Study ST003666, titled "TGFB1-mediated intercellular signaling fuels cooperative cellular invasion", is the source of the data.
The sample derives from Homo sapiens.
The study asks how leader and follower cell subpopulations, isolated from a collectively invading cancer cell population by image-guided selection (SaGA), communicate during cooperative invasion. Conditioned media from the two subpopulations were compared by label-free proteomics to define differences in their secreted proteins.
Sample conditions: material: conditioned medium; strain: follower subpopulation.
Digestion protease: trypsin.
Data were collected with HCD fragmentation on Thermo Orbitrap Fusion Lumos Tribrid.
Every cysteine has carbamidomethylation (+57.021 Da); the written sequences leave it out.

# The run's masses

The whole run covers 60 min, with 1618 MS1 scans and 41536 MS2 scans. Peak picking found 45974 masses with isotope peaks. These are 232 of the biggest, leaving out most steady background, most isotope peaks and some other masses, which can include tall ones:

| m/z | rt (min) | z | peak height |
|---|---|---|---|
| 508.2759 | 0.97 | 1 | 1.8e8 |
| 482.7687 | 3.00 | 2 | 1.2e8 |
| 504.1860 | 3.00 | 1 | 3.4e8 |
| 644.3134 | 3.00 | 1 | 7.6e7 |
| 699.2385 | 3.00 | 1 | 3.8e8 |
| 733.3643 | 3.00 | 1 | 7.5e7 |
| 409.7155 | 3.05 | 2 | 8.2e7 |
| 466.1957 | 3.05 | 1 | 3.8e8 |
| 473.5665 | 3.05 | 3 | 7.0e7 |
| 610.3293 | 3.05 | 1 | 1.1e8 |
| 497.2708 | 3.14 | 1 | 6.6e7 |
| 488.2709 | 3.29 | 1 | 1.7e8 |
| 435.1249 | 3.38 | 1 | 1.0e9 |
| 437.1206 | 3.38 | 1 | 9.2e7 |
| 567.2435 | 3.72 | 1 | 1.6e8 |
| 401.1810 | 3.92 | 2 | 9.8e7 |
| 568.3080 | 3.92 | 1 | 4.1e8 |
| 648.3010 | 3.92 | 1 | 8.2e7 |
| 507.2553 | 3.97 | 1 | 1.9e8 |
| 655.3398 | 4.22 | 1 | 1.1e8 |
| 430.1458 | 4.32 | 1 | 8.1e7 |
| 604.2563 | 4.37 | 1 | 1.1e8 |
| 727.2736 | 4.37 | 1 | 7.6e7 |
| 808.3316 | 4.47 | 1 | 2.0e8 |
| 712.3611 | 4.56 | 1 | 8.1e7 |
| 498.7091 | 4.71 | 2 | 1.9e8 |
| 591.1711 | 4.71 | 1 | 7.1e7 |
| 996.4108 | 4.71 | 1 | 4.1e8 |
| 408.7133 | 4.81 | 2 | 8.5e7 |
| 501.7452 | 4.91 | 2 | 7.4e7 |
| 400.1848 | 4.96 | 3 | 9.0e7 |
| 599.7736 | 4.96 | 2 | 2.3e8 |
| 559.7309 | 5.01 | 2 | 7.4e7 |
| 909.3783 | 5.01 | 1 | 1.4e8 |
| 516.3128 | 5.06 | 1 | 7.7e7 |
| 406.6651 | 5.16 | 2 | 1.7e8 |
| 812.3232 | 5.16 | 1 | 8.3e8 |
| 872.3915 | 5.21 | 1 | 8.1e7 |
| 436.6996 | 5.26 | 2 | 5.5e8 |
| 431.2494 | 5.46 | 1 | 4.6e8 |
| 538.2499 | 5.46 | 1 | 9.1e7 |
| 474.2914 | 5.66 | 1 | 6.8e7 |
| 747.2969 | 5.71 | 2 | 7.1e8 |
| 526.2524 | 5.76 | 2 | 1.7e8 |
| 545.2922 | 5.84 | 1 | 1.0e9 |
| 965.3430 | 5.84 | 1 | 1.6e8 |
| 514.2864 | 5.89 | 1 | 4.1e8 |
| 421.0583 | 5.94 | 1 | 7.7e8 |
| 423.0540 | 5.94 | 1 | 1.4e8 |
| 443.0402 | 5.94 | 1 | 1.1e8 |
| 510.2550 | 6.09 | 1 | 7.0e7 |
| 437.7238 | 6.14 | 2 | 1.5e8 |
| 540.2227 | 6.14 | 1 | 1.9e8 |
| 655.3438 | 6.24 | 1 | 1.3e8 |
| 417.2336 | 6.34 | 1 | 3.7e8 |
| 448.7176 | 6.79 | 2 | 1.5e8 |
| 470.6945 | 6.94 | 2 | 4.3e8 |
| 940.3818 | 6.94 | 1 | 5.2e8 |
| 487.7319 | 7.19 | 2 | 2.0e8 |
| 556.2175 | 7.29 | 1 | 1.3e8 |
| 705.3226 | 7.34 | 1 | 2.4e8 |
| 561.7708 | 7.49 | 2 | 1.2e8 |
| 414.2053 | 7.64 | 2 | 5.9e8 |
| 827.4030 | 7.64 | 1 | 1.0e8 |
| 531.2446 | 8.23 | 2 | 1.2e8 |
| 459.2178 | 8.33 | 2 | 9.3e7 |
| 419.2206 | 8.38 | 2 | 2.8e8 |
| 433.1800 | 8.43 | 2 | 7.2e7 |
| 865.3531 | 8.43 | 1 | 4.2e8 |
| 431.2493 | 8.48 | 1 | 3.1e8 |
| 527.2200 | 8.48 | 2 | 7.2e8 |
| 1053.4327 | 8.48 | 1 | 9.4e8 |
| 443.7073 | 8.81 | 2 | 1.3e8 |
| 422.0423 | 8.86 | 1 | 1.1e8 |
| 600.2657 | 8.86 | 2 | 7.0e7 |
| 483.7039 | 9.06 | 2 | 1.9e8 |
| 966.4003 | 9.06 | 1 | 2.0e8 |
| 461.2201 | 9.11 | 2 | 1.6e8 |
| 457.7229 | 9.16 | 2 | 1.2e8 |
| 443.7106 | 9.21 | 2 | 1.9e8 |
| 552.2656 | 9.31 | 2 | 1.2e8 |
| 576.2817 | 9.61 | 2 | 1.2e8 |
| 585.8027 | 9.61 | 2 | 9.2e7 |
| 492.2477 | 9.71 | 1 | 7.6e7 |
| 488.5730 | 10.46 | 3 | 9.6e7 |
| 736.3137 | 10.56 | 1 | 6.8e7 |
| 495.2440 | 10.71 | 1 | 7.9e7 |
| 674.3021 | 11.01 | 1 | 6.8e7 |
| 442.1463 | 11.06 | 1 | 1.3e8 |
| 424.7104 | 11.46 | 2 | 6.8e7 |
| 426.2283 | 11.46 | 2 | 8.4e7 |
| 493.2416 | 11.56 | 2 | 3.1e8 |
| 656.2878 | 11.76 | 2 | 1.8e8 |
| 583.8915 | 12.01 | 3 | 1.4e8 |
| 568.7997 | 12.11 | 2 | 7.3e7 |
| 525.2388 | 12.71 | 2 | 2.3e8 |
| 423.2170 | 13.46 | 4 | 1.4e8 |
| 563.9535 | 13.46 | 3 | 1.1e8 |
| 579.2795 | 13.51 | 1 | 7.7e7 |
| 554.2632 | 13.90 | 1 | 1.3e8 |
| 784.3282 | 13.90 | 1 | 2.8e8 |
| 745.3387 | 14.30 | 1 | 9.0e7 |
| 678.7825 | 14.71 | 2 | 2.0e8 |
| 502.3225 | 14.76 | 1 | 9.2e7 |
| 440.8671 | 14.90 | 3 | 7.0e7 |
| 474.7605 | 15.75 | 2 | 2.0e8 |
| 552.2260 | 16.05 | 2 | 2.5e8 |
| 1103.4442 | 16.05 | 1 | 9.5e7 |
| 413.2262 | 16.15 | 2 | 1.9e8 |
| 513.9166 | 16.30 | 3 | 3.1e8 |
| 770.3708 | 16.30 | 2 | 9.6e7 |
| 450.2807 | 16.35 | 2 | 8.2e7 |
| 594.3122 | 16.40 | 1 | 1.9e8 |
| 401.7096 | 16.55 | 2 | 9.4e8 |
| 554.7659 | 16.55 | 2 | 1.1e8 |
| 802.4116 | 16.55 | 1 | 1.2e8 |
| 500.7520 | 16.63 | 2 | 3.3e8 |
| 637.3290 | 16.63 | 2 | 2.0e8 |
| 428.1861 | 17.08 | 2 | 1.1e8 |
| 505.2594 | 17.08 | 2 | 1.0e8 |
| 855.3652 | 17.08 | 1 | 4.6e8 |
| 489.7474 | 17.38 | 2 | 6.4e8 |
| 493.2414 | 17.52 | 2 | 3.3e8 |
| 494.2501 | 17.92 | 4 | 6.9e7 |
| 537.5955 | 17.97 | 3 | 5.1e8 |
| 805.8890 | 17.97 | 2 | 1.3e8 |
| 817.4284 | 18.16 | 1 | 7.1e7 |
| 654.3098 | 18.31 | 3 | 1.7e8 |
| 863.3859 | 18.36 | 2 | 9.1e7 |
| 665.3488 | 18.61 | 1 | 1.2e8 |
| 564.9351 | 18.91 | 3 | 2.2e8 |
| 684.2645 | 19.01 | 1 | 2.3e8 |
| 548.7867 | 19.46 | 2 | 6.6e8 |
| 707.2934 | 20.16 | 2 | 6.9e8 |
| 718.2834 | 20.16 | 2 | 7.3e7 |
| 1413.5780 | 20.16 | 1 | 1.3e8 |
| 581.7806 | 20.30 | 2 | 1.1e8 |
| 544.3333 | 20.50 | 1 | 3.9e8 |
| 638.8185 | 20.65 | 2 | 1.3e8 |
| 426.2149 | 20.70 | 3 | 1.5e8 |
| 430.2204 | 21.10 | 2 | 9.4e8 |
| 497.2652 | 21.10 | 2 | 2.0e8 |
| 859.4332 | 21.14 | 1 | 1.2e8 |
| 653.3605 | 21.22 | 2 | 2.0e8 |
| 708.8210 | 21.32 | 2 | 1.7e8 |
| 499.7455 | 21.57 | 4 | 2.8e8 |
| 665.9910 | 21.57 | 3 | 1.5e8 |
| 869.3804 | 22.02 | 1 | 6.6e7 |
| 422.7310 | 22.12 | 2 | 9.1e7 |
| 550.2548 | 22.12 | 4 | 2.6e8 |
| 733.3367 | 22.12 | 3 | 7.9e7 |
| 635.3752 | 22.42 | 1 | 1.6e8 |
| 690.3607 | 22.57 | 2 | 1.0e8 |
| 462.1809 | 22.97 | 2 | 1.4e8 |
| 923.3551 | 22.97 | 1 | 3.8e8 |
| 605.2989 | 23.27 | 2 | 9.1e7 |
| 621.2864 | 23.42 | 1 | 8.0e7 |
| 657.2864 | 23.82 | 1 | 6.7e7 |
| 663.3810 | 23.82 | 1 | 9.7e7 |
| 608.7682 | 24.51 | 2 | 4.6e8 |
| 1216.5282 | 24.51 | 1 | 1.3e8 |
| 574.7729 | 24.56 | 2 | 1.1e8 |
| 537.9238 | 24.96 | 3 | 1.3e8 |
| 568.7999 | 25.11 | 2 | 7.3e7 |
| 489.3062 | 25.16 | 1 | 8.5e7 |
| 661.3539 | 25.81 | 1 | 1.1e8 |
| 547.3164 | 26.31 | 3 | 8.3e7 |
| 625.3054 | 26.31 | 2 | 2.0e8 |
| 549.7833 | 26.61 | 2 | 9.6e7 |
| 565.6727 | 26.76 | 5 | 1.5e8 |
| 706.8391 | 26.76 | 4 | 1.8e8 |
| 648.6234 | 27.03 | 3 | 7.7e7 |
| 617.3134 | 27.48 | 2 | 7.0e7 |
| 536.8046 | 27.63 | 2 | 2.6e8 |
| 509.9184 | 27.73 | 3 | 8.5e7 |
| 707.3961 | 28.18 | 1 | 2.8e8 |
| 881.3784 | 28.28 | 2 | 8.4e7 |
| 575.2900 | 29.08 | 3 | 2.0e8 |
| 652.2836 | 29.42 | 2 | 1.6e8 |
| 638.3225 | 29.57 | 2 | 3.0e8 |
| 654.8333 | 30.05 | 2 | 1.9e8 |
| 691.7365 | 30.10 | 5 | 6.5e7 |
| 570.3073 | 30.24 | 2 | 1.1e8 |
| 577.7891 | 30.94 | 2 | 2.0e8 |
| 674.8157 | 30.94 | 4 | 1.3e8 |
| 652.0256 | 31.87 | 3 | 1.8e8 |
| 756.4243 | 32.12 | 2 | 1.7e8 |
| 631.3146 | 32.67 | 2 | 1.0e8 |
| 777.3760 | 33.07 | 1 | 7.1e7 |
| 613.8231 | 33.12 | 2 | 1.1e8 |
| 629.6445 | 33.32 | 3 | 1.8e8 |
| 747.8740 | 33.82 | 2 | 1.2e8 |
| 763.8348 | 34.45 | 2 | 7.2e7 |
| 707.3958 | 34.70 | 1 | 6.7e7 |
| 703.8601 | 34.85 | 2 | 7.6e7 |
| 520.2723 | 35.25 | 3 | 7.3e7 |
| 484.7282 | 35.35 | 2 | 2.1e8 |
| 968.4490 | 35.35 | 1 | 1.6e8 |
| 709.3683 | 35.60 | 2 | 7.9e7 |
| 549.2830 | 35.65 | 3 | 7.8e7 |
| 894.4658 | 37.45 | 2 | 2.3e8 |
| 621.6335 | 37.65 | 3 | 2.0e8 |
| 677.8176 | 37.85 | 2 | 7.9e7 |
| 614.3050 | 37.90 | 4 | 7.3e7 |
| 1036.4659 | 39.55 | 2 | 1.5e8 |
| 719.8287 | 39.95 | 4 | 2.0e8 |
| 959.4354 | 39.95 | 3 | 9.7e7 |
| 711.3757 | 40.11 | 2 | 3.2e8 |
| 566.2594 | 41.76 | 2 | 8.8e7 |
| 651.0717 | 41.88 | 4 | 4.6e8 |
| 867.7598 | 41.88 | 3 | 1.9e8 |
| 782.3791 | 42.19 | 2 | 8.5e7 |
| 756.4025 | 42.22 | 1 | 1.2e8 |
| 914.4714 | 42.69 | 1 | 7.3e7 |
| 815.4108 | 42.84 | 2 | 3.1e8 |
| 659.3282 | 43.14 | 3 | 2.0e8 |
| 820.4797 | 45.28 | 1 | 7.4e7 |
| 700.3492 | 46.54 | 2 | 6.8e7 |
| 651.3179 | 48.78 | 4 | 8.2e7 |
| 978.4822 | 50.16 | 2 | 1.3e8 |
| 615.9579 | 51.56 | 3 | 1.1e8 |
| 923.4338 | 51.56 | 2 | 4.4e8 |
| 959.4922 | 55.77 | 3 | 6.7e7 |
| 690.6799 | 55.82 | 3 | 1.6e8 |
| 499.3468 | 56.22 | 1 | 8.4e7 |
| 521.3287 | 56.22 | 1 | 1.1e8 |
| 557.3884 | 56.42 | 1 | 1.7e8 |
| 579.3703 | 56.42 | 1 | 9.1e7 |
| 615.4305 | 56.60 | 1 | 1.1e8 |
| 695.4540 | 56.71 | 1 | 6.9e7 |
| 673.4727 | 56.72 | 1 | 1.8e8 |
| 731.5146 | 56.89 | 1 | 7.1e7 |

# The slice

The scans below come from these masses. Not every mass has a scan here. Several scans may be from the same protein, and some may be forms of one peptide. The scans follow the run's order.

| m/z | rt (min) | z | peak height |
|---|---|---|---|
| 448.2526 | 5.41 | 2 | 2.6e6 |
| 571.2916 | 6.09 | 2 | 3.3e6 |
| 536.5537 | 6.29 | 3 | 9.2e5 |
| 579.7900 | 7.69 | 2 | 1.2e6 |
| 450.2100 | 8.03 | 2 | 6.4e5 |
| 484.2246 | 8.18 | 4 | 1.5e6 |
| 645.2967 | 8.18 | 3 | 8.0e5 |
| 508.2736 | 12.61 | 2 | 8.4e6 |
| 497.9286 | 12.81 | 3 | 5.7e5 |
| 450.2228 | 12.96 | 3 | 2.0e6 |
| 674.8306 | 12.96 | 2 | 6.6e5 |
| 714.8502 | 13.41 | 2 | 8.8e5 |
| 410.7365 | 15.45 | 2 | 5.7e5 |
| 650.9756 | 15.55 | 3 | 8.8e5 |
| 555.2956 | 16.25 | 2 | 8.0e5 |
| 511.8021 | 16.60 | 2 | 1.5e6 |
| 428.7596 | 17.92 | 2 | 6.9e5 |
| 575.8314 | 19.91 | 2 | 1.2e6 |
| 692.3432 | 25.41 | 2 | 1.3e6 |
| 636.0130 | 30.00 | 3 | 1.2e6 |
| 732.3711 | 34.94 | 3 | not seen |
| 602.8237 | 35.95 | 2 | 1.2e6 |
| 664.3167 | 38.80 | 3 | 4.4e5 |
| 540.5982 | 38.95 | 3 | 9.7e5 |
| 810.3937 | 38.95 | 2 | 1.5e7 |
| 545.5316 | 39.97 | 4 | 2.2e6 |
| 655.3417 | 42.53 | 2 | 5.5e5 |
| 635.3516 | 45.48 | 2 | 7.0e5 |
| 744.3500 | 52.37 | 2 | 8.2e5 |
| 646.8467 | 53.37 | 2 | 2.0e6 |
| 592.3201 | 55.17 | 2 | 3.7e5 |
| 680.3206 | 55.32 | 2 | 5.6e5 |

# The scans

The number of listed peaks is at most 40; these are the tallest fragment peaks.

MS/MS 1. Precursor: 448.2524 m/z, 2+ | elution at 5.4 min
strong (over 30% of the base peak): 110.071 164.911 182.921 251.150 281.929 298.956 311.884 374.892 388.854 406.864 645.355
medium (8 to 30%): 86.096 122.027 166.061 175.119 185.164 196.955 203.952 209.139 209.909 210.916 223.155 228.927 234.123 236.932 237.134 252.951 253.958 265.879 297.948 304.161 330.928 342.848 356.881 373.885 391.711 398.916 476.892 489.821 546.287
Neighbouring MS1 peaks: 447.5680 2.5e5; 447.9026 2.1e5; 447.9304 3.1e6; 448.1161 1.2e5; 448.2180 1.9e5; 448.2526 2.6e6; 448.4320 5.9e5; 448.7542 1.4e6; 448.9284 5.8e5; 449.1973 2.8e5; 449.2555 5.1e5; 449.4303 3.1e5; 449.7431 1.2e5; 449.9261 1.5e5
Hits:
1. LHVIEER	0.98
Ion assignments: 110.07 is H immonium | 251.15 is b2 | 645.36 is y5 | 304.16 is y2 | 546.29 is y4 | 86.10 is L/I immonium | 175.12 is y1 | 223.16 is a2 | 391.71 is y6++

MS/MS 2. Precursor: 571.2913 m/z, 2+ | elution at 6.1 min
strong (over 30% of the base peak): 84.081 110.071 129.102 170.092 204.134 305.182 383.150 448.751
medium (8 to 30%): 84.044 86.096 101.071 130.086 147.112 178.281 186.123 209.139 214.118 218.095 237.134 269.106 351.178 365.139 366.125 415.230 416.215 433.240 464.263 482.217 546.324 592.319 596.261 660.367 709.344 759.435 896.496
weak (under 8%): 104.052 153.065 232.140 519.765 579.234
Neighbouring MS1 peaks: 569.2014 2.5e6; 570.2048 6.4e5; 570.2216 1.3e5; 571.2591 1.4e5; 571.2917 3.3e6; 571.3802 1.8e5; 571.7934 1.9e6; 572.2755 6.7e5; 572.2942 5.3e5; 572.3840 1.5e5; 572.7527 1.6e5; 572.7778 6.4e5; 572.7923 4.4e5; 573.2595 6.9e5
Hits:
1. NMHVNIQTGK	0.99
Ion assignments: 110.07 is H immonium | 305.18 is y3 | 383.15 is b3 | 129.10 is y1-H2O | 448.75 is y8++ | 204.13 is y2 | 84.08 is K-NH3 immonium | 759.44 is y7 | 660.37 is y6 | 147.11 is y1 | 365.14 is b3-H2O | 596.26 is b5 | 86.10 is L/I immonium | 209.14 is internal-HV-CO | 237.13 is internal-HV | 130.09 is y1-NH3 | 482.22 is b4 | 218.10 is a2 | 416.22 is y4-NH3 | 84.04 is Q-NH3 immonium | 433.24 is y4 | 709.34 is b6 | 214.12 is internal-VN | 896.50 is y8 | 366.13 is b3-NH3 | 415.23 is y4-H2O | 269.11 is internal-MH | 464.26 is internal-HVNI | 186.12 is y2-H2O | 351.18 is internal-HVN | 546.32 is y5 | 101.07 is Q immonium | 104.05 is M immonium | 579.23 is b5-NH3

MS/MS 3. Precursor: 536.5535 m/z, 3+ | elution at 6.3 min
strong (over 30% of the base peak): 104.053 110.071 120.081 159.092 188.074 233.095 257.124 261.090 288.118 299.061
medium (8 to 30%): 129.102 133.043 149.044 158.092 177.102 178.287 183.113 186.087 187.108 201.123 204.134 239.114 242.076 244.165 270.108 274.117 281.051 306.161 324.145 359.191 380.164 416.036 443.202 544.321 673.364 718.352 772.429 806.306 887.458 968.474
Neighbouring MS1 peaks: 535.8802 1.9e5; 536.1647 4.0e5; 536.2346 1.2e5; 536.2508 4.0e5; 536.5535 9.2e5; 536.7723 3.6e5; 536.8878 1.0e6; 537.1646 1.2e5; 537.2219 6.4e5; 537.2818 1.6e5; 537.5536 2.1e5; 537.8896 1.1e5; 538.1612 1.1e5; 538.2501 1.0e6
Hits:
1. MEVCENHQHWHT	0.55
Ion assignments: 110.07 is H immonium | 233.10 is a2 | 104.05 is M immonium | 261.09 is b2 | 257.12 is y2 | 159.09 is W immonium | 239.11 is y2-H2O | 133.04 is C(cam) immonium | 443.20 is y3

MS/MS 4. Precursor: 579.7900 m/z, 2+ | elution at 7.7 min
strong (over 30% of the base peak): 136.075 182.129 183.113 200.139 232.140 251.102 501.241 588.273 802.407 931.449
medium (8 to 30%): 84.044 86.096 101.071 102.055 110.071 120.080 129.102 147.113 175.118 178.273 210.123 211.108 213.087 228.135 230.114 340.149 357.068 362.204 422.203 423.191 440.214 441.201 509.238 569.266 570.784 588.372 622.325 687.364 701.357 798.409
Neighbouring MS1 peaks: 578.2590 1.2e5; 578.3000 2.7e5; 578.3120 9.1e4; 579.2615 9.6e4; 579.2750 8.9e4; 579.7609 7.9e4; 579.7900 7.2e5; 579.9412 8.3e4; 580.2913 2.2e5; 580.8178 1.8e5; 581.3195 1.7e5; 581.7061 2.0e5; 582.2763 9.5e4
Hits:
1. QVETISPGDGR	0.99
Ion assignments: 588.27 is y6 | 232.14 is y2 | 501.24 is y5 | 802.41 is y8 | 200.14 is a2 | 931.45 is y9 | 701.36 is y7 | 86.10 is L/I immonium | 84.04 is E-H2O immonium | 570.78 is prec-H2O++ | 101.07 is a1 | 102.06 is E immonium | 441.20 is b4-NH3 | 440.21 is b4-H2O | 175.12 is y1 | 210.12 is b2-H2O | 228.14 is b2 | 211.11 is b2-NH3 | 340.15 is b3-NH3

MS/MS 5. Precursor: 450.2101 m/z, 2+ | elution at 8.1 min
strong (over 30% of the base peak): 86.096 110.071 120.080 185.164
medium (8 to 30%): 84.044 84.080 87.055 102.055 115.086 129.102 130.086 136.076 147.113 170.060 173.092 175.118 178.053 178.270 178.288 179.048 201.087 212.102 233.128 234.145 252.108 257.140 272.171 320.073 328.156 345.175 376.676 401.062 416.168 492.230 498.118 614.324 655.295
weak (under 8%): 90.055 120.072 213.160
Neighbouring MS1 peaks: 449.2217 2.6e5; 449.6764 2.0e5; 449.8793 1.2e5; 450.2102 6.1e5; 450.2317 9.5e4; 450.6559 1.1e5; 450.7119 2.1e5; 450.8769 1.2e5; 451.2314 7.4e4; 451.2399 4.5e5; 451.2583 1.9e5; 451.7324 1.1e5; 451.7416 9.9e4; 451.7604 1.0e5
Hits:
1. FPYEESK	0.90
Ion assignments: 120.08 is F immonium | 129.10 is y1-H2O | 84.08 is K-NH3 immonium | 136.08 is Y immonium | 84.04 is E-H2O immonium | 234.15 is y2 | 130.09 is y1-NH3 | 655.30 is y5 | 147.11 is y1 | 376.68 is y6++ | 102.06 is E immonium | 345.18 is y3-H2O | 492.23 is y4

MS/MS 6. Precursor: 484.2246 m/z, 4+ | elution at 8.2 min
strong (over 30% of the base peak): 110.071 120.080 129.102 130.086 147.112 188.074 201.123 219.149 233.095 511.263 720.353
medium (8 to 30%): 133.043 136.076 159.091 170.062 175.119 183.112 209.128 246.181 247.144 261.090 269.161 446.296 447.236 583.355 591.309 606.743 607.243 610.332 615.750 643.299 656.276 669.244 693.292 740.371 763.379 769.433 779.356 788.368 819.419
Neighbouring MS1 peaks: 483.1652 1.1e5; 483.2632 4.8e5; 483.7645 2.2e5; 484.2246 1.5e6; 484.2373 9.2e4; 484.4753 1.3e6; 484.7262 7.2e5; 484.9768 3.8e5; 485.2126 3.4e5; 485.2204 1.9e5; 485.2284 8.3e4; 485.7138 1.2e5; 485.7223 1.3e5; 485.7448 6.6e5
Hits:
1. MEVCENHQHWHTVVK	0.90
Ion assignments: 110.07 is H immonium | 147.11 is y1 | 233.10 is a2 | 130.09 is y1-NH3 | 129.10 is y1-H2O | 246.18 is y2 | 261.09 is b2 | 159.09 is W immonium | 133.04 is C(cam) immonium | 583.36 is y5 | 446.30 is y4 | 779.36 is y12-NH3++ | 769.43 is y6

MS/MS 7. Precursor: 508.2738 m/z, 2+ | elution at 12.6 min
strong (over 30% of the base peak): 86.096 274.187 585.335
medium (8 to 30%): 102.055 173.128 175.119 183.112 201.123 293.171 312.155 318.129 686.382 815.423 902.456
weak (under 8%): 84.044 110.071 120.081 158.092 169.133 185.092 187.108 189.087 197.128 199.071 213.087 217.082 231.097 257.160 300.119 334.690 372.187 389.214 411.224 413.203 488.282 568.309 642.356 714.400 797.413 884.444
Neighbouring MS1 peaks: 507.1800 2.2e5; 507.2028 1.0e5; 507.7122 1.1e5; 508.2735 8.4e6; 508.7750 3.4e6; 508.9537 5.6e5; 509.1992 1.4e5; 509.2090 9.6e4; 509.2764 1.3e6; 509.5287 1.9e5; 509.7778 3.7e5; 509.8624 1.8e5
Hits:
1. ISETPVDVR	0.99
Ion assignments: 86.10 is L/I immonium | 274.19 is y2 | 585.34 is y5 | 902.46 is y8 | 173.13 is a2 | 312.16 is b3-H2O | 686.38 is y6 | 175.12 is y1 | 201.12 is b2 | 293.17 is y5++ | 183.11 is b2-H2O | 815.42 is y7 | 102.06 is E immonium | 318.13 is internal-SET | 217.08 is internal-SE | 389.21 is y3 | 84.04 is E-H2O immonium | 189.09 is internal-SE-CO | 568.31 is y5-NH3 | 169.13 is internal-PV-CO | 300.12 is internal-SET-H2O | 213.09 is internal-ET-H2O | 199.07 is internal-SE-H2O | 488.28 is y4 | 797.41 is y7-H2O | 884.44 is y8-H2O | 257.16 is y2-NH3 | 413.20 is b4-H2O | 334.69 is y6-H2O++ | 372.19 is y3-NH3 | 231.10 is internal-ET | 158.09 is y1-NH3 | 411.22 is internal-PVDV | 197.13 is internal-PV

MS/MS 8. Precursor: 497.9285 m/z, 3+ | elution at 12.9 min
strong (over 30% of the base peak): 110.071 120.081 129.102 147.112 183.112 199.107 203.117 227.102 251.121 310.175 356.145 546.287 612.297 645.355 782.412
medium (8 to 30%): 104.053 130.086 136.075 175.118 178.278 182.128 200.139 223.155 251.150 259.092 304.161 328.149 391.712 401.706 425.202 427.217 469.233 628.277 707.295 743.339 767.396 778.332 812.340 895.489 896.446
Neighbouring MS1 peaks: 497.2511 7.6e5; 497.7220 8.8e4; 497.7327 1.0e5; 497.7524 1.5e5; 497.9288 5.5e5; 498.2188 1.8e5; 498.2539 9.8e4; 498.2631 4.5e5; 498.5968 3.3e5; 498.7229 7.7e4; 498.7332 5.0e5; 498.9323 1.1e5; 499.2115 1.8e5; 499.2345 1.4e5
Relative to scan 1, this peptide measures about 596.27 Da heavier. Shared peaks include scan 1's y1, y2, y4, y5 and y6++.
Hits:
1. QVMTHLHVIEER	0.99
Ion assignments: 110.07 is H immonium | 645.36 is y5 | 782.41 is y6 | 546.29 is y4 | 175.12 is y1 | 304.16 is y2 | 895.49 is y7 | 200.14 is a2 | 104.05 is M immonium | 391.71 is y6++

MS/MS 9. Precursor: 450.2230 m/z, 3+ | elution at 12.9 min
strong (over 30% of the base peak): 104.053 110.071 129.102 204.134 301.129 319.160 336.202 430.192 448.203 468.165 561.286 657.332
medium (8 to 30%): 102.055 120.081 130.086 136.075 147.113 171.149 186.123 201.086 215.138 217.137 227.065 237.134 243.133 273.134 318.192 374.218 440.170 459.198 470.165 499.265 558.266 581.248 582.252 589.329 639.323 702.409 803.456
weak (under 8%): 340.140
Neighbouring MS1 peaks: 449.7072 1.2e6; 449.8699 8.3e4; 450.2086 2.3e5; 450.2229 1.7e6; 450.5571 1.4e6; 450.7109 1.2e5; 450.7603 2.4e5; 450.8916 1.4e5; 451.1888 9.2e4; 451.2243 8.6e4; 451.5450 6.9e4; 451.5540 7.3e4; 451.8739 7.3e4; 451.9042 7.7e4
Hits:
1. VVHYTGMLEDGK	0.99
Ion assignments: 204.13 is y2 | 110.07 is H immonium | 336.20 is b3 | 319.16 is y3 | 430.19 is y4-H2O | 561.29 is y5 | 129.10 is y1-H2O | 448.20 is y4 | 657.33 is b6 | 104.05 is M immonium | 301.13 is internal-HY | 136.08 is Y immonium | 237.13 is internal-VH | 147.11 is y1 | 639.32 is b6-H2O | 186.12 is y2-H2O | 130.09 is y1-NH3 | 459.20 is internal-HYTG | 215.14 is internal-LE-CO | 499.27 is b4 | 273.13 is internal-HY-CO | 102.06 is E immonium | 171.15 is a2 | 243.13 is internal-LE | 318.19 is b3-H2O

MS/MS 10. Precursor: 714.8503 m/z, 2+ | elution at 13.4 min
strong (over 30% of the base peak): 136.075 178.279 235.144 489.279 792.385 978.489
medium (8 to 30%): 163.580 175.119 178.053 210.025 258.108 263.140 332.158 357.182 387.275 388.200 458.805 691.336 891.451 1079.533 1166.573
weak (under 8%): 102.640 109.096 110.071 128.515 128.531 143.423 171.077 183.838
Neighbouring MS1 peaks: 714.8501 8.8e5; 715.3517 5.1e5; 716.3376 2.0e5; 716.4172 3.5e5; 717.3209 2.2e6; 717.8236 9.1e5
Hits:
1. VYSTSVTSDNLSR	0.99
Ion assignments: 136.08 is Y immonium | 792.39 is y7 | 235.14 is a2 | 978.49 is y9 | 489.28 is y4 | 891.45 is y8 | 263.14 is b2 | 1166.57 is y11 | 691.34 is y6 | 175.12 is y1 | 1079.53 is y10 | 332.16 is b3-H2O

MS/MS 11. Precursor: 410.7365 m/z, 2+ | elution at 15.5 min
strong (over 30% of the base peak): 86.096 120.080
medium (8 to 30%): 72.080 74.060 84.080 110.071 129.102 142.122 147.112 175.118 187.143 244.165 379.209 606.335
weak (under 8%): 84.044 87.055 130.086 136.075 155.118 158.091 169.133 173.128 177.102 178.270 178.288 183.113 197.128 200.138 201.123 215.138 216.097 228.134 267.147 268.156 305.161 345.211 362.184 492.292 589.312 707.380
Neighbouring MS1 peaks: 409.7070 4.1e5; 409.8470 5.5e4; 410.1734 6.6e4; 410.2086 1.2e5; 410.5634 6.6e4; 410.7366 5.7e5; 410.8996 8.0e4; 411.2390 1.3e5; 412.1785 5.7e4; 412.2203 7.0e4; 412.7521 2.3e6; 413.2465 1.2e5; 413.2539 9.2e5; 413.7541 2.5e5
Hits:
1. ITNLGFR	0.99
Ion assignments: 86.10 is L/I immonium | 120.08 is F immonium | 175.12 is y1 | 379.21 is y3 | 606.34 is y5 | 74.06 is T immonium | 187.14 is a2 | 492.29 is y4 | 707.38 is y6 | 216.10 is internal-TN | 215.14 is b2 | 158.09 is y1-NH3 | 228.13 is internal-NL | 200.14 is internal-NL-CO | 362.18 is y3-NH3 | 197.13 is b2-H2O | 589.31 is y5-NH3 | 87.06 is N immonium | 305.16 is y2-NH3

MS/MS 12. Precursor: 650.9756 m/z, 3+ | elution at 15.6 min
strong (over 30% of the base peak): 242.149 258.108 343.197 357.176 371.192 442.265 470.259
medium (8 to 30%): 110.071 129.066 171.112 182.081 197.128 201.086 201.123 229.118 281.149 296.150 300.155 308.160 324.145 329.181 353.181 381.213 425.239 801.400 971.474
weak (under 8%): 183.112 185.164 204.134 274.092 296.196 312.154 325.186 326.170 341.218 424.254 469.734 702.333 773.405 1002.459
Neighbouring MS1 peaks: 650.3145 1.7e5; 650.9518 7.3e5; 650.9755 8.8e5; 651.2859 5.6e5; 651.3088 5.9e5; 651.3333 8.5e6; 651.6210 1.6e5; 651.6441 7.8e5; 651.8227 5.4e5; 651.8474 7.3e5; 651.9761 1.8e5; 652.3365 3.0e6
Hits:
1. RGQTCVVHYTGMLEDGK	0.90
Ion assignments: 281.15 is y5++ | 801.40 is b7 | 110.07 is H immonium | 773.41 is a7 | 469.73 is b8++ | 702.33 is b6 | 204.13 is y2

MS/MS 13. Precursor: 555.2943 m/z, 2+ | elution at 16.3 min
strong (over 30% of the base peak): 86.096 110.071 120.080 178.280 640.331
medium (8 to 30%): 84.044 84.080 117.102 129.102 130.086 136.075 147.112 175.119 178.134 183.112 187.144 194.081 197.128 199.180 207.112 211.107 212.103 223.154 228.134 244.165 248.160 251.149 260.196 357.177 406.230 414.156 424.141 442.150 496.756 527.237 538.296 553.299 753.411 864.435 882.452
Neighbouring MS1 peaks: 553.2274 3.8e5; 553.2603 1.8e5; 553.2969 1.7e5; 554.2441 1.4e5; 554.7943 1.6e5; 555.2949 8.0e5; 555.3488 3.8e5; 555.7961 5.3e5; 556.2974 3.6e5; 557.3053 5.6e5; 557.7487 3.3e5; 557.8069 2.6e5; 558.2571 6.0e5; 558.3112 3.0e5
Hits:
1. VQEISFGTTK	0.99
Ion assignments: 86.10 is L/I immonium | 120.08 is F immonium | 640.33 is y6 | 228.13 is b2 | 147.11 is y1 | 129.10 is y1-H2O | 406.23 is y4 | 882.45 is y8 | 211.11 is b2-NH3 | 553.30 is y5 | 753.41 is y7 | 496.76 is y9-H2O++ | 84.04 is E-H2O immonium | 84.08 is K-NH3 immonium | 248.16 is y2 | 130.09 is y1-NH3 | 357.18 is b3 | 864.44 is y8-H2O

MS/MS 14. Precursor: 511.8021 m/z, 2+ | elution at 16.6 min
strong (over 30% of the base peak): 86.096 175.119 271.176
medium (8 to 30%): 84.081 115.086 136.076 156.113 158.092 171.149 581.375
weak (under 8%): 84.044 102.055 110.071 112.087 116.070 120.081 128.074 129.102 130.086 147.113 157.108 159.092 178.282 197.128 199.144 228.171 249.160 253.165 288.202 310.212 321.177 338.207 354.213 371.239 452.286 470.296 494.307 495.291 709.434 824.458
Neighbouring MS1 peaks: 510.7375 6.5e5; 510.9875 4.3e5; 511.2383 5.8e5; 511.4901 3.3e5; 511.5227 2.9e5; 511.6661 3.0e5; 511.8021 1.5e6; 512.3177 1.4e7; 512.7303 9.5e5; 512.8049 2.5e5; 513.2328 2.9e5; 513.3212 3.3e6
Hits:
1. VVDQPLPVR	0.98
Ion assignments: 175.12 is y1 | 86.10 is L/I immonium | 158.09 is y1-NH3 | 171.15 is a2 | 581.38 is y5 | 112.09 is R-NH3 immonium | 197.13 is internal-PV | 310.21 is internal-LPV | 84.04 is Q-NH3 immonium | 824.46 is y7 | 199.14 is b2 | 709.43 is y6 | 354.21 is y3-NH3 | 371.24 is y3 | 157.11 is y1-H2O

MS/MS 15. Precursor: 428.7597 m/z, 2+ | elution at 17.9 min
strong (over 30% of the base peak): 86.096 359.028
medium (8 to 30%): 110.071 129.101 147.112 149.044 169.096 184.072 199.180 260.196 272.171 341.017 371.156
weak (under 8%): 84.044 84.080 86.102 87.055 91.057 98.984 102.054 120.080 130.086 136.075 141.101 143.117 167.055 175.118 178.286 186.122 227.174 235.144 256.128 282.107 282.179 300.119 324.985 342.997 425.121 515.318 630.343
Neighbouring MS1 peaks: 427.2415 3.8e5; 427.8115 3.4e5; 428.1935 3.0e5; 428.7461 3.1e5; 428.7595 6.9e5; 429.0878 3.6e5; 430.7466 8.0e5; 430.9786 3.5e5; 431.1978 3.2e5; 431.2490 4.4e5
Hits:
1. LLDSPALK	0.50
Ion assignments: 86.10 is L/I immonium | 199.18 is a2 | 260.20 is y2 | 129.10 is y1-H2O | 371.16 is internal-DSPA | 147.11 is y1 | 169.10 is internal-PA | 630.34 is y6 | 84.08 is K-NH3 immonium | 130.09 is y1-NH3 | 515.32 is y5 | 282.18 is internal-PAL | 256.13 is internal-SPA | 282.11 is internal-DSP-H2O | 227.17 is b2 | 141.10 is internal-PA-CO | 300.12 is internal-DSP

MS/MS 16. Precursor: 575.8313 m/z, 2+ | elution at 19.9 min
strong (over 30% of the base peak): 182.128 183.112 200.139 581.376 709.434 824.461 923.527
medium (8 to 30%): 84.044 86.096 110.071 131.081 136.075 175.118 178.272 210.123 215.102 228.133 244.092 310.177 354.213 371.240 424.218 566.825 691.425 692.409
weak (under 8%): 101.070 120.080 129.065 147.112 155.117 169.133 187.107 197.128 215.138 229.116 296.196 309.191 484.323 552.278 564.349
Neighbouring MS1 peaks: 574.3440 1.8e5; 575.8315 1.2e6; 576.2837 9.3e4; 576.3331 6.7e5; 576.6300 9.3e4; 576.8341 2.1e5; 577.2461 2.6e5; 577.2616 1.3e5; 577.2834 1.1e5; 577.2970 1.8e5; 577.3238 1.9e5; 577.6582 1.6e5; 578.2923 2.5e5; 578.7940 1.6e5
Compared with scan 14, this peptide measures about 128.06 Da heavier. Recurring here: scan 14's y1, y3, y5, y6 and y7.
Hits:
1. QVVDQPLPVR	0.99
Ion assignments: 581.38 is y5 | 200.14 is a2 | 709.43 is y6 | 923.53 is y8 | 824.46 is y7 | 371.24 is y3 | 210.12 is b2-H2O | 175.12 is y1 | 692.41 is y6-NH3 | 354.21 is y3-NH3 | 566.83 is prec-H2O++ | 228.13 is b2 | 86.10 is L/I immonium | 424.22 is b4-H2O | 215.10 is internal-VD | 84.04 is Q-NH3 immonium | 244.09 is internal-DQ | 310.18 is b3-NH3 | 197.13 is internal-PV | 484.32 is y4 | 101.07 is a1 | 187.11 is internal-VD-CO | 309.19 is b3-H2O | 564.35 is y5-NH3 | 169.13 is internal-PV-CO | 552.28 is b5-H2O

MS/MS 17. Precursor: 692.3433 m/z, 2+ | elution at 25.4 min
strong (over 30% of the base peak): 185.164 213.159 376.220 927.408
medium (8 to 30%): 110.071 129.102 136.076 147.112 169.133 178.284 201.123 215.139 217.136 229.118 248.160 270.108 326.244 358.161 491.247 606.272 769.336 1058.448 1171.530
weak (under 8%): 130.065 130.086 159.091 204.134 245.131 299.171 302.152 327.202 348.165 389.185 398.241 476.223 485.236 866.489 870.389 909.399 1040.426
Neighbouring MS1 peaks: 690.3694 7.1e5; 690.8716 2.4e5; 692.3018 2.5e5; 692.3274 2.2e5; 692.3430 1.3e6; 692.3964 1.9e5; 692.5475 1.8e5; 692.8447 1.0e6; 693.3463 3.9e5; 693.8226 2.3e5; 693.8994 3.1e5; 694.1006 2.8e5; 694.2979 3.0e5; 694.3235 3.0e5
Hits:
1. IVLMGTYDDGATK	0.99
Ion assignments: 185.16 is a2 | 213.16 is b2 | 927.41 is y9 | 376.22 is y4 | 491.25 is y5 | 1058.45 is y10 | 326.24 is b3 | 217.14 is internal-LM-CO | 769.34 is y7 | 606.27 is y6 | 248.16 is y2 | 136.08 is Y immonium | 147.11 is y1 | 1171.53 is y11 | 129.10 is y1-H2O | 870.39 is y8 | 909.40 is y9-H2O | 130.09 is y1-NH3 | 1040.43 is y10-H2O | 245.13 is internal-LM | 302.15 is internal-LMG

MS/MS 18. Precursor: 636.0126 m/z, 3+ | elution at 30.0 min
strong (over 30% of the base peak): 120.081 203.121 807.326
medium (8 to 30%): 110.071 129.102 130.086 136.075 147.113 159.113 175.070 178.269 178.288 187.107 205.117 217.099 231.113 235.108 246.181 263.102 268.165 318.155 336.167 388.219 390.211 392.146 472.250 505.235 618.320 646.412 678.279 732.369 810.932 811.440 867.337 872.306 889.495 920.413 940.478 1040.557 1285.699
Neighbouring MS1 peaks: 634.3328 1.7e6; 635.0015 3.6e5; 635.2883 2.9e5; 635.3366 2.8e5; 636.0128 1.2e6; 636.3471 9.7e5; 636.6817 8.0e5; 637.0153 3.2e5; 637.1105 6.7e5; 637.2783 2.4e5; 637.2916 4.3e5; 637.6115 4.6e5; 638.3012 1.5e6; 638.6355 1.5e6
Hits:
1. VSVPTHPEAVGDASLTVVK	0.90
Ion assignments: 1285.70 is y13 | 110.07 is H immonium | 129.10 is y1-H2O | 147.11 is y1 | 811.44 is y16++ 13C | 187.11 is b2 | 159.11 is a2 | 810.93 is y16++ | 889.50 is y9 | 246.18 is y2 | 318.16 is internal-PTH-H2O | 646.41 is y6 | 336.17 is internal-PTH | 130.09 is y1-NH3 | 268.17 is b3-H2O

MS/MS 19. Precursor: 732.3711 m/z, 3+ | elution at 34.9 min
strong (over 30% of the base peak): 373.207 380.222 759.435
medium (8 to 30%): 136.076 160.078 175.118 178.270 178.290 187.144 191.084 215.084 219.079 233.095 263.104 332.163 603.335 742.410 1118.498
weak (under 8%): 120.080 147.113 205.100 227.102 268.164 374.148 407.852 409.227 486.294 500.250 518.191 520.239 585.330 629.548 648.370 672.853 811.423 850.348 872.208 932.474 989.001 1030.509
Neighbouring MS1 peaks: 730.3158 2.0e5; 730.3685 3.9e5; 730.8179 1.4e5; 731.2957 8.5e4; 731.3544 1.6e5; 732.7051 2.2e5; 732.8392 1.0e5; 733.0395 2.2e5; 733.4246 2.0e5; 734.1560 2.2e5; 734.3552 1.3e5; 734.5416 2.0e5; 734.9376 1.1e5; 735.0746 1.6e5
Hits:
1. M(+15.99)ALENYLAALQSDPPRPHR	0.90
Ion assignments: 380.22 is y6++ | 759.44 is y6 | 191.08 is a2 | 742.41 is y6-NH3 | 219.08 is b2 | 332.16 is b3 | 175.12 is y1 | 136.08 is Y immonium | 932.47 is y16++ | 672.85 is y12++ | 520.24 is internal-LENY | 268.16 is b3-CH4SO | 409.23 is y3

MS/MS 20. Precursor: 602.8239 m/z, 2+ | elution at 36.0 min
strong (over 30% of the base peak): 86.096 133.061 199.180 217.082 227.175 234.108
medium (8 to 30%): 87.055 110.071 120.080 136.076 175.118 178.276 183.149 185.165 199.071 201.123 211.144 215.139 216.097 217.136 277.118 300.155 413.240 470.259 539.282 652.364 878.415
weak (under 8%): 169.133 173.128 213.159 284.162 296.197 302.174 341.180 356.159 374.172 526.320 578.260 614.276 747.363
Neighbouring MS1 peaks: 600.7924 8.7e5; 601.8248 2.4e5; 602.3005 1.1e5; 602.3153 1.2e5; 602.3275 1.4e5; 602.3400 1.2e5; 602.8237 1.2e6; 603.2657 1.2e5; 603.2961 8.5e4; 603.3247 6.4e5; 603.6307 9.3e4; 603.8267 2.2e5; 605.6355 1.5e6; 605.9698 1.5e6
Hits:
1. LIADLGSTSITN	0.90
Ion assignments: 133.06 is y1 | 86.10 is L/I immonium | 234.11 is y2 | 199.18 is a2 | 217.08 is y2-NH3 | 227.18 is b2 | 413.24 is b4 | 300.16 is internal-IAD | 216.10 is y2-H2O | 87.06 is N immonium | 652.36 is b7-H2O | 201.12 is internal-SI | 215.14 is internal-IT | 173.13 is internal-SI-CO | 526.32 is b5

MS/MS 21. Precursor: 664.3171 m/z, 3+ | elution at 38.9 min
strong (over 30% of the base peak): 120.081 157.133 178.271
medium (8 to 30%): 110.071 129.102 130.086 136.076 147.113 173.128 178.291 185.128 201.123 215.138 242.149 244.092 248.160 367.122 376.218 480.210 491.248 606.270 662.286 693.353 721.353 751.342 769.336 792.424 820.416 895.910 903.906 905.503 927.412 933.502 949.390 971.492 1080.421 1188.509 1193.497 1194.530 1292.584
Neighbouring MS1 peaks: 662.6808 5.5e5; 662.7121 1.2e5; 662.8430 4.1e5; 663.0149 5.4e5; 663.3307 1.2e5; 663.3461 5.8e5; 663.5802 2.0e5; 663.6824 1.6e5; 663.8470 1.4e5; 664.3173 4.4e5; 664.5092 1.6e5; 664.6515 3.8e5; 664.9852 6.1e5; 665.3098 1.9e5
Relative to scan 17, the neutral mass is about 607.26 Da heavier. Recurring here: scan 17's y1, y2, y4, y5, y6, y7 and y9. Shifted by that mass: that scan's b2 to 820.42 (b8 here), b3 to 933.50 (b9 here).
Hits:
1. AIQDGTIVLMGTYDDGATK and a sodium ion in place of a proton (+21.982 Da), position not fixed by the fragments	0.90
Ion assignments: 157.13 is a2 | 927.41 is y9 | 905.50 is a9 | 820.42 is b8 | 136.08 is Y immonium | 248.16 is y2 | 376.22 is y4 | 147.11 is y1 | 129.10 is y1-H2O | 130.09 is y1-NH3 | 693.35 is a7 | 491.25 is y5 | 769.34 is y7 | 721.35 is b7 | 606.27 is y6 | 185.13 is b2 | 933.50 is b9 | 215.14 is internal-TI | 792.42 is a8 | 903.91 is y17++ | 244.09 is internal-DGA | 242.15 is internal-IQ

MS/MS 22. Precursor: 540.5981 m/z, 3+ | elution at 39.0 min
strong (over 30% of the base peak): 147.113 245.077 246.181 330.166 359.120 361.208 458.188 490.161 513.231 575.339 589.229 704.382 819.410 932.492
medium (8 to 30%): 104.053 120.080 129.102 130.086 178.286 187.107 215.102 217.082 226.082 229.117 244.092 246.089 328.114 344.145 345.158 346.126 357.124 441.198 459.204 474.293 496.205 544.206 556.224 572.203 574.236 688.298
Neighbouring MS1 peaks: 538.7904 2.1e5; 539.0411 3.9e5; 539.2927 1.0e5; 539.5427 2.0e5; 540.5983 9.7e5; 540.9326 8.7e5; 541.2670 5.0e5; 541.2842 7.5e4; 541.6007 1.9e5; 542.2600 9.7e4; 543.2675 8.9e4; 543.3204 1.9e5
Hits:
1. VDENMVIDETLDVK	0.99
Ion assignments: 819.41 is y7 | 589.23 is b5 | 246.18 is y2 | 359.12 is internal-DEN | 458.19 is b4 | 932.49 is y8 | 245.08 is internal-DE | 575.34 is y5 | 361.21 is y3 | 490.16 is internal-DENM | 704.38 is y6 | 330.17 is internal-TLD | 147.11 is y1 | 244.09 is internal-EN | 474.29 is y4 | 229.12 is internal-ID | 346.13 is internal-DET | 129.10 is y1-H2O | 215.10 is b2 | 104.05 is M immonium | 344.15 is b3 | 328.11 is internal-DET-H2O | 217.08 is internal-DE-CO | 226.08 is internal-EN-H2O | 187.11 is a2 | 688.30 is b6 | 572.20 is b5-NH3 | 130.09 is y1-NH3 | 246.09 is internal-NM | 345.16 is internal-NMV

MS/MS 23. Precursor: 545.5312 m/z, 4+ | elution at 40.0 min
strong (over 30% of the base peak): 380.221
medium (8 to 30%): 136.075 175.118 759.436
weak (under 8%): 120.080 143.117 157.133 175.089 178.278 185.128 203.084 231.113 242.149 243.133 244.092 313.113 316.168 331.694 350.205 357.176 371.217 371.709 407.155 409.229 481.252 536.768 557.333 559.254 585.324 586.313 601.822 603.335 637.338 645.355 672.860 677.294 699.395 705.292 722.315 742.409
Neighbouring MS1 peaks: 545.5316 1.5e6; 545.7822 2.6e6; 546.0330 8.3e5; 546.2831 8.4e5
Compared with scan 19, the neutral mass is about 16.00 Da lighter. Recurring here: scan 19's y1, y3, y6, y6++ and y12++. Shifted by that mass: scan 19's b2 to 203.08, b3 to 316.17.
Hits:
1. MALENYLAALQSDPPRPHR	0.99
Ion assignments: 380.22 is y6++ | 136.08 is Y immonium | 175.12 is y1 | 759.44 is y6 | 722.32 is b6 | 672.86 is y12++ | 585.32 is internal-PPRPH | 742.41 is y6-NH3 | 371.71 is y6-NH3++ | 559.25 is b5 | 637.34 is y11++ | 601.82 is y10++ | 705.29 is b6-NH3 | 157.13 is internal-AL-CO | 409.23 is y3 | 645.36 is y5-NH3 | 357.18 is internal-LEN | 203.08 is b2 | 536.77 is y9-NH3++ | 316.17 is b3 | 185.13 is internal-AL | 242.15 is internal-LQ | 175.09 is a2 | 244.09 is internal-EN | 481.25 is y8++ | 243.13 is internal-LE | 331.69 is y5++ | 407.16 is internal-ENY

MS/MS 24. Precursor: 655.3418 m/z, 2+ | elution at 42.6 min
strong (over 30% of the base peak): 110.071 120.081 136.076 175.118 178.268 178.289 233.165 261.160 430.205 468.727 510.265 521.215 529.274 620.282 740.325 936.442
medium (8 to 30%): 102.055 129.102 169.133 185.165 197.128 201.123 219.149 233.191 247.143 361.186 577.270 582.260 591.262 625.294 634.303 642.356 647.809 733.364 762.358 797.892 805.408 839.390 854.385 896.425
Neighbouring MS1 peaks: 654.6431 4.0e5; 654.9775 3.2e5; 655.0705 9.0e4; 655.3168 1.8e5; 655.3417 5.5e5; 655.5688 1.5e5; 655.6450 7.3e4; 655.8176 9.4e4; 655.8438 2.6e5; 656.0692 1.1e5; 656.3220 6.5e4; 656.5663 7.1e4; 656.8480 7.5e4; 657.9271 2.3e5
Hits:
1. IFLPVDDTSFR	0.99
Ion assignments: 233.17 is a2 | 936.44 is y8 | 120.08 is F immonium | 261.16 is b2 | 740.33 is y6 | 175.12 is y1 | 468.73 is y8++ | 510.27 is y4 | 839.39 is y7 | 169.13 is internal-PV-CO | 625.29 is y5 | 197.13 is internal-PV

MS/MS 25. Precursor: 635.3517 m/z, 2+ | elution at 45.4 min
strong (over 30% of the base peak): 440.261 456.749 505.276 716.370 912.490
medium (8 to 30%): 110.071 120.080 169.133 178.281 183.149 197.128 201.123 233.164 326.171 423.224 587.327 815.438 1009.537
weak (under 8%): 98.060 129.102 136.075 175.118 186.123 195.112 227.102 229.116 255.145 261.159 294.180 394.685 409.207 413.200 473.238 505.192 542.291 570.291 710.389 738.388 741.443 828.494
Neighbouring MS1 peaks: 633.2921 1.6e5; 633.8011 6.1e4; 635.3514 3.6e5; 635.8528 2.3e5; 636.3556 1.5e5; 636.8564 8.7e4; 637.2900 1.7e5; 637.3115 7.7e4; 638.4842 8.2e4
Hits:
1. LFPPVEFPAPR	0.99
Ion assignments: 505.28 is y9++ | 912.49 is y8 | 456.75 is y8++ | 716.37 is y6 | 440.26 is y4 | 587.33 is y5 | 120.08 is F immonium | 233.16 is a2 | 169.13 is internal-PV-CO | 815.44 is y7 | 197.13 is internal-PV | 1009.54 is y9 | 326.17 is internal-PVE | 201.12 is internal-VE-CO | 423.22 is internal-PPVE | 255.15 is y2-NH3 | 261.16 is b2 | 175.12 is y1 | 229.12 is internal-VE | 570.29 is y10-NH3++ | 294.18 is internal-PPV | 195.11 is internal-PP | 473.24 is internal-PVEF

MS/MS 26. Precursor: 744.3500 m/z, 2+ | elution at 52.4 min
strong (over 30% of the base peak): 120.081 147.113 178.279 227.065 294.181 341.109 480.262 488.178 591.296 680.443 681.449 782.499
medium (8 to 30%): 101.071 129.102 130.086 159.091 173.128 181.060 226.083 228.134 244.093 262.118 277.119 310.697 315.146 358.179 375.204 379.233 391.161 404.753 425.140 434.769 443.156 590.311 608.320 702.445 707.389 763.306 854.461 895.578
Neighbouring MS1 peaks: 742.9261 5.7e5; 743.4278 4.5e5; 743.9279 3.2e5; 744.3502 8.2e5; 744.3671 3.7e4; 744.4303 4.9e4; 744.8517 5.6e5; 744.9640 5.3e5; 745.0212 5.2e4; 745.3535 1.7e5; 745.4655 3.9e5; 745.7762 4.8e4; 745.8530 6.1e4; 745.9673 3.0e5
Hits:
1. QDNFEFVQWFK	0.99
Ion assignments: 120.08 is F immonium | 480.26 is y3 | 294.18 is y2 | 341.11 is b3-NH3 | 591.30 is y4-NH3 | 488.18 is b4-NH3 | 227.07 is b2-NH3 | 147.11 is y1 | 277.12 is internal-FE | 159.09 is W immonium | 101.07 is a1 | 375.20 is internal-FVQ | 608.32 is y4 | 129.10 is y1-H2O | 707.39 is y5 | 228.13 is internal-VQ | 854.46 is y6 | 391.16 is internal-NFE | 130.09 is y1-NH3 | 226.08 is b2-H2O | 763.31 is b6-H2O | 244.09 is b2 | 262.12 is internal-NF | 315.15 is internal-QW | 590.31 is y4-H2O

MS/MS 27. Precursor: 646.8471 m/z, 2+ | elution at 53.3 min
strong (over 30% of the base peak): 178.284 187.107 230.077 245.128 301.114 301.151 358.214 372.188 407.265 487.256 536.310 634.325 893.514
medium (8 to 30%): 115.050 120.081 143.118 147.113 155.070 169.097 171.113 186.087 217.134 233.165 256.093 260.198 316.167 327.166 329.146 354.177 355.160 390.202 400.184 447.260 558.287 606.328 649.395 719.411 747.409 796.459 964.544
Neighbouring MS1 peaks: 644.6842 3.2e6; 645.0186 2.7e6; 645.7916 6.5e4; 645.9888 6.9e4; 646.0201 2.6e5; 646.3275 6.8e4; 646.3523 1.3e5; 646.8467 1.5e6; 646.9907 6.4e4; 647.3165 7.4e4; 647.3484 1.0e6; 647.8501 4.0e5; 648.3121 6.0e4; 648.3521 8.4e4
Hits:
1. GGDVAPFIEFLK	0.99
Ion assignments: 230.08 is b3 | 893.51 is y7 | 301.15 is a4 | 487.26 is internal-PFIE | 634.33 is internal-PFIEF | 372.19 is a5 | 358.21 is internal-PFI | 536.31 is y4 | 407.27 is y3 | 649.40 is y5 | 390.20 is internal-FIE | 964.54 is y8 | 329.15 is b4 | 447.26 is y7++ | 120.08 is F immonium | 115.05 is b2 | 147.11 is y1 | 400.18 is b5 | 747.41 is internal-PFIEFL | 260.20 is y2 | 316.17 is internal-APF | 796.46 is y6

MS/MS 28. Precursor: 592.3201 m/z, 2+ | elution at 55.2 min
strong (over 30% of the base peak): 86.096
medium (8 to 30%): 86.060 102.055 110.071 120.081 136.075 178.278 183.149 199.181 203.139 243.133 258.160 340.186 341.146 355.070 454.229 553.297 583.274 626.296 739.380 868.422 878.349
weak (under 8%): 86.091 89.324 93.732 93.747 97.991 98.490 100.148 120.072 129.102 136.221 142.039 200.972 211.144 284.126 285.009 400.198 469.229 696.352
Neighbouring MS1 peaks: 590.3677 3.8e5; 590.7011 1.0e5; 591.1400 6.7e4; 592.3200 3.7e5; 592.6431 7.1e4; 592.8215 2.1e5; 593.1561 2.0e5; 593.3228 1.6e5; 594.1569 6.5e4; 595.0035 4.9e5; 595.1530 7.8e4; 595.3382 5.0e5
Hits:
1. WVGGPEIELIA	0.99
Ion assignments: 86.10 is L/I immonium | 739.38 is b7 | 203.14 is y2 | 626.30 is b6 | 258.16 is a2 | 102.06 is E immonium | 340.19 is internal-PEI | 868.42 is b8 | 341.15 is internal-GGPE | 469.23 is internal-PEIE | 400.20 is b4 | 284.13 is internal-GPE

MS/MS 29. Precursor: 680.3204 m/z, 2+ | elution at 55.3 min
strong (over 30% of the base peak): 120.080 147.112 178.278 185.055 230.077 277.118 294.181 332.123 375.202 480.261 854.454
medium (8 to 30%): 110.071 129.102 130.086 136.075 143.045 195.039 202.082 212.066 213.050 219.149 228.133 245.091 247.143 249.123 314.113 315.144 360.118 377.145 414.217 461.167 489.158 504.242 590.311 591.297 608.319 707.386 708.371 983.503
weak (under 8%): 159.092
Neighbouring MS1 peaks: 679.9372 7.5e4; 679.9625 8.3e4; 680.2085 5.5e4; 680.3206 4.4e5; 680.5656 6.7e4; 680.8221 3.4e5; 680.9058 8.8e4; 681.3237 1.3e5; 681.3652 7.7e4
Against scan 26, the neutral mass is about 128.06 Da lighter. Recurring here: scan 26's y1, y2, y3, y4, y5 and y6.
Hits:
1. DNFEFVQWFK	0.99
Ion assignments: 230.08 is b2 | 120.08 is F immonium | 480.26 is y3 | 294.18 is y2 | 854.45 is y6 | 375.20 is internal-FVQ | 147.11 is y1 | 277.12 is internal-FE | 608.32 is y4 | 707.39 is y5 | 591.30 is y4-NH3 | 212.07 is b2-H2O | 129.10 is y1-H2O | 249.12 is internal-FE-CO | 213.05 is b2-NH3 | 228.13 is internal-VQ | 983.50 is y7 | 202.08 is a2 | 590.31 is y4-H2O | 489.16 is b4-NH3 | 130.09 is y1-NH3 | 247.14 is internal-FV | 377.15 is b3 | 315.14 is internal-QW | 360.12 is b3-NH3 | 504.24 is internal-EFVQ | 219.15 is internal-FV-CO | 159.09 is W immonium

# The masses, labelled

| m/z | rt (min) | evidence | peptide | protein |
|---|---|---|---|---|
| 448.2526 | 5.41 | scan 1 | LHVIEER | APLP2 |
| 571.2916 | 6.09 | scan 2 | NMHVNIQTGK | APLP2 |
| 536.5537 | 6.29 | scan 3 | MEVCENHQHWHT (uncertain) | APLP2, if the peptide is right |
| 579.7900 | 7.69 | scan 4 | QVETISPGDGR | FKBP1A |
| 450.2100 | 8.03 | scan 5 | FPYEESK | HDGF |
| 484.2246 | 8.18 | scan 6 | MEVCENHQHWHTVVK | APLP2 |
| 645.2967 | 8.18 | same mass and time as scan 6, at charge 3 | MEVCENHQHWHTVVK | APLP2 |
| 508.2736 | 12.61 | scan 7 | ISETPVDVR | APLP2 |
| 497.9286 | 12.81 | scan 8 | QVMTHLHVIEER | APLP2 |
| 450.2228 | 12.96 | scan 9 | VVHYTGMLEDGK | FKBP1A |
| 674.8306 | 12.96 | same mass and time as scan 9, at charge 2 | VVHYTGMLEDGK | FKBP1A |
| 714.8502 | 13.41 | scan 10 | VYSTSVTSDNLSR | MAPRE1 |
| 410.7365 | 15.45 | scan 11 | ITNLGFR | FAM3C |
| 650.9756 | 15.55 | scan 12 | RGQTCVVHYTGMLEDGK | FKBP1A |
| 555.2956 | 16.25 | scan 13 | VQEISFGTTK | CCT5 |
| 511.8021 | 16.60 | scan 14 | VVDQPLPVR | FASN |
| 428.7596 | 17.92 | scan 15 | LLDSPALK (only a guess) | FASN, if the peptide is right |
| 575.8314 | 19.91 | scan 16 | QVVDQPLPVR | FASN |
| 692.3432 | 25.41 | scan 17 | IVLMGTYDDGATK | FAM3C |
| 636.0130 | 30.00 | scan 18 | VSVPTHPEAVGDASLTVVK | VCAN |
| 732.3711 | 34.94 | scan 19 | M(+15.99)ALENYLAALQSDPPRPHR | APLP2 |
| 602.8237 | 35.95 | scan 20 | LIADLGSTSITN | FAM3C |
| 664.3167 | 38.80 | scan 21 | AIQDGTIVLMGTYDDGATK with a sodium ion in place of a proton (+21.982 Da) (unlocalised) | FAM3C |
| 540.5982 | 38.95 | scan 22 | VDENMVIDETLDVK | APLP2 |
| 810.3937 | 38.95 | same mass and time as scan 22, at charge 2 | VDENMVIDETLDVK | APLP2 |
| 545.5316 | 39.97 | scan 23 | MALENYLAALQSDPPRPHR | APLP2 |
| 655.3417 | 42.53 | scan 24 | IFLPVDDTSFR | FASN |
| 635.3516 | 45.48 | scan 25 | LFPPVEFPAPR | FASN |
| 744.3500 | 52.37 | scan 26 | QDNFEFVQWFK | MAPRE1 |
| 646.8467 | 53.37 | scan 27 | GGDVAPFIEFLK | FAM3C |
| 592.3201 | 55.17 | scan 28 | WVGGPEIELIA | CCT5 |
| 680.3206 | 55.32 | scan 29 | DNFEFVQWFK | MAPRE1 |

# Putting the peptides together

- Scans 1, 2, 6, 7, 8, 19, 22 and 23: 7 peptides of Amyloid beta precursor like protein 2 (APLP2, Q06481). These scans cover residues 60-69, 157-171, 470-488, 528-539, 579-587 and 649-662 of its 763 residues. Scan 3 may belong here too.
- Scans 4, 9 and 12: 3 peptides of Peptidyl-prolyl cis-trans isomerase FKBP1A (FKBP1A, P62942). These scans cover residues 4-14 and 19-35 of its 108 residues.
- Scans 10, 26 and 29: 3 peptides of Microtubule-associated protein RP/EB family member 1 (MAPRE1, Q15691). These scans cover residues 5-17 and 102-112 of its 268 residues.
- Scans 11, 17, 20, 21 and 27: 5 peptides of Protein FAM3C (FAM3C, Q92520). These scans cover residues 126-156 and 164-179 of its 227 residues.
- Scans 13 and 28: 2 peptides of T-complex protein 1 subunit epsilon (CCT5, P48643). These scans cover residues 324-334 and 359-368 of its 541 residues.
- Scans 14, 16, 24 and 25: 4 peptides of Fatty acid synthase (FASN, P49327). These scans cover residues 375-384, 815-825 and 1413-1423 of its 2511 residues. Scan 15 may belong here too.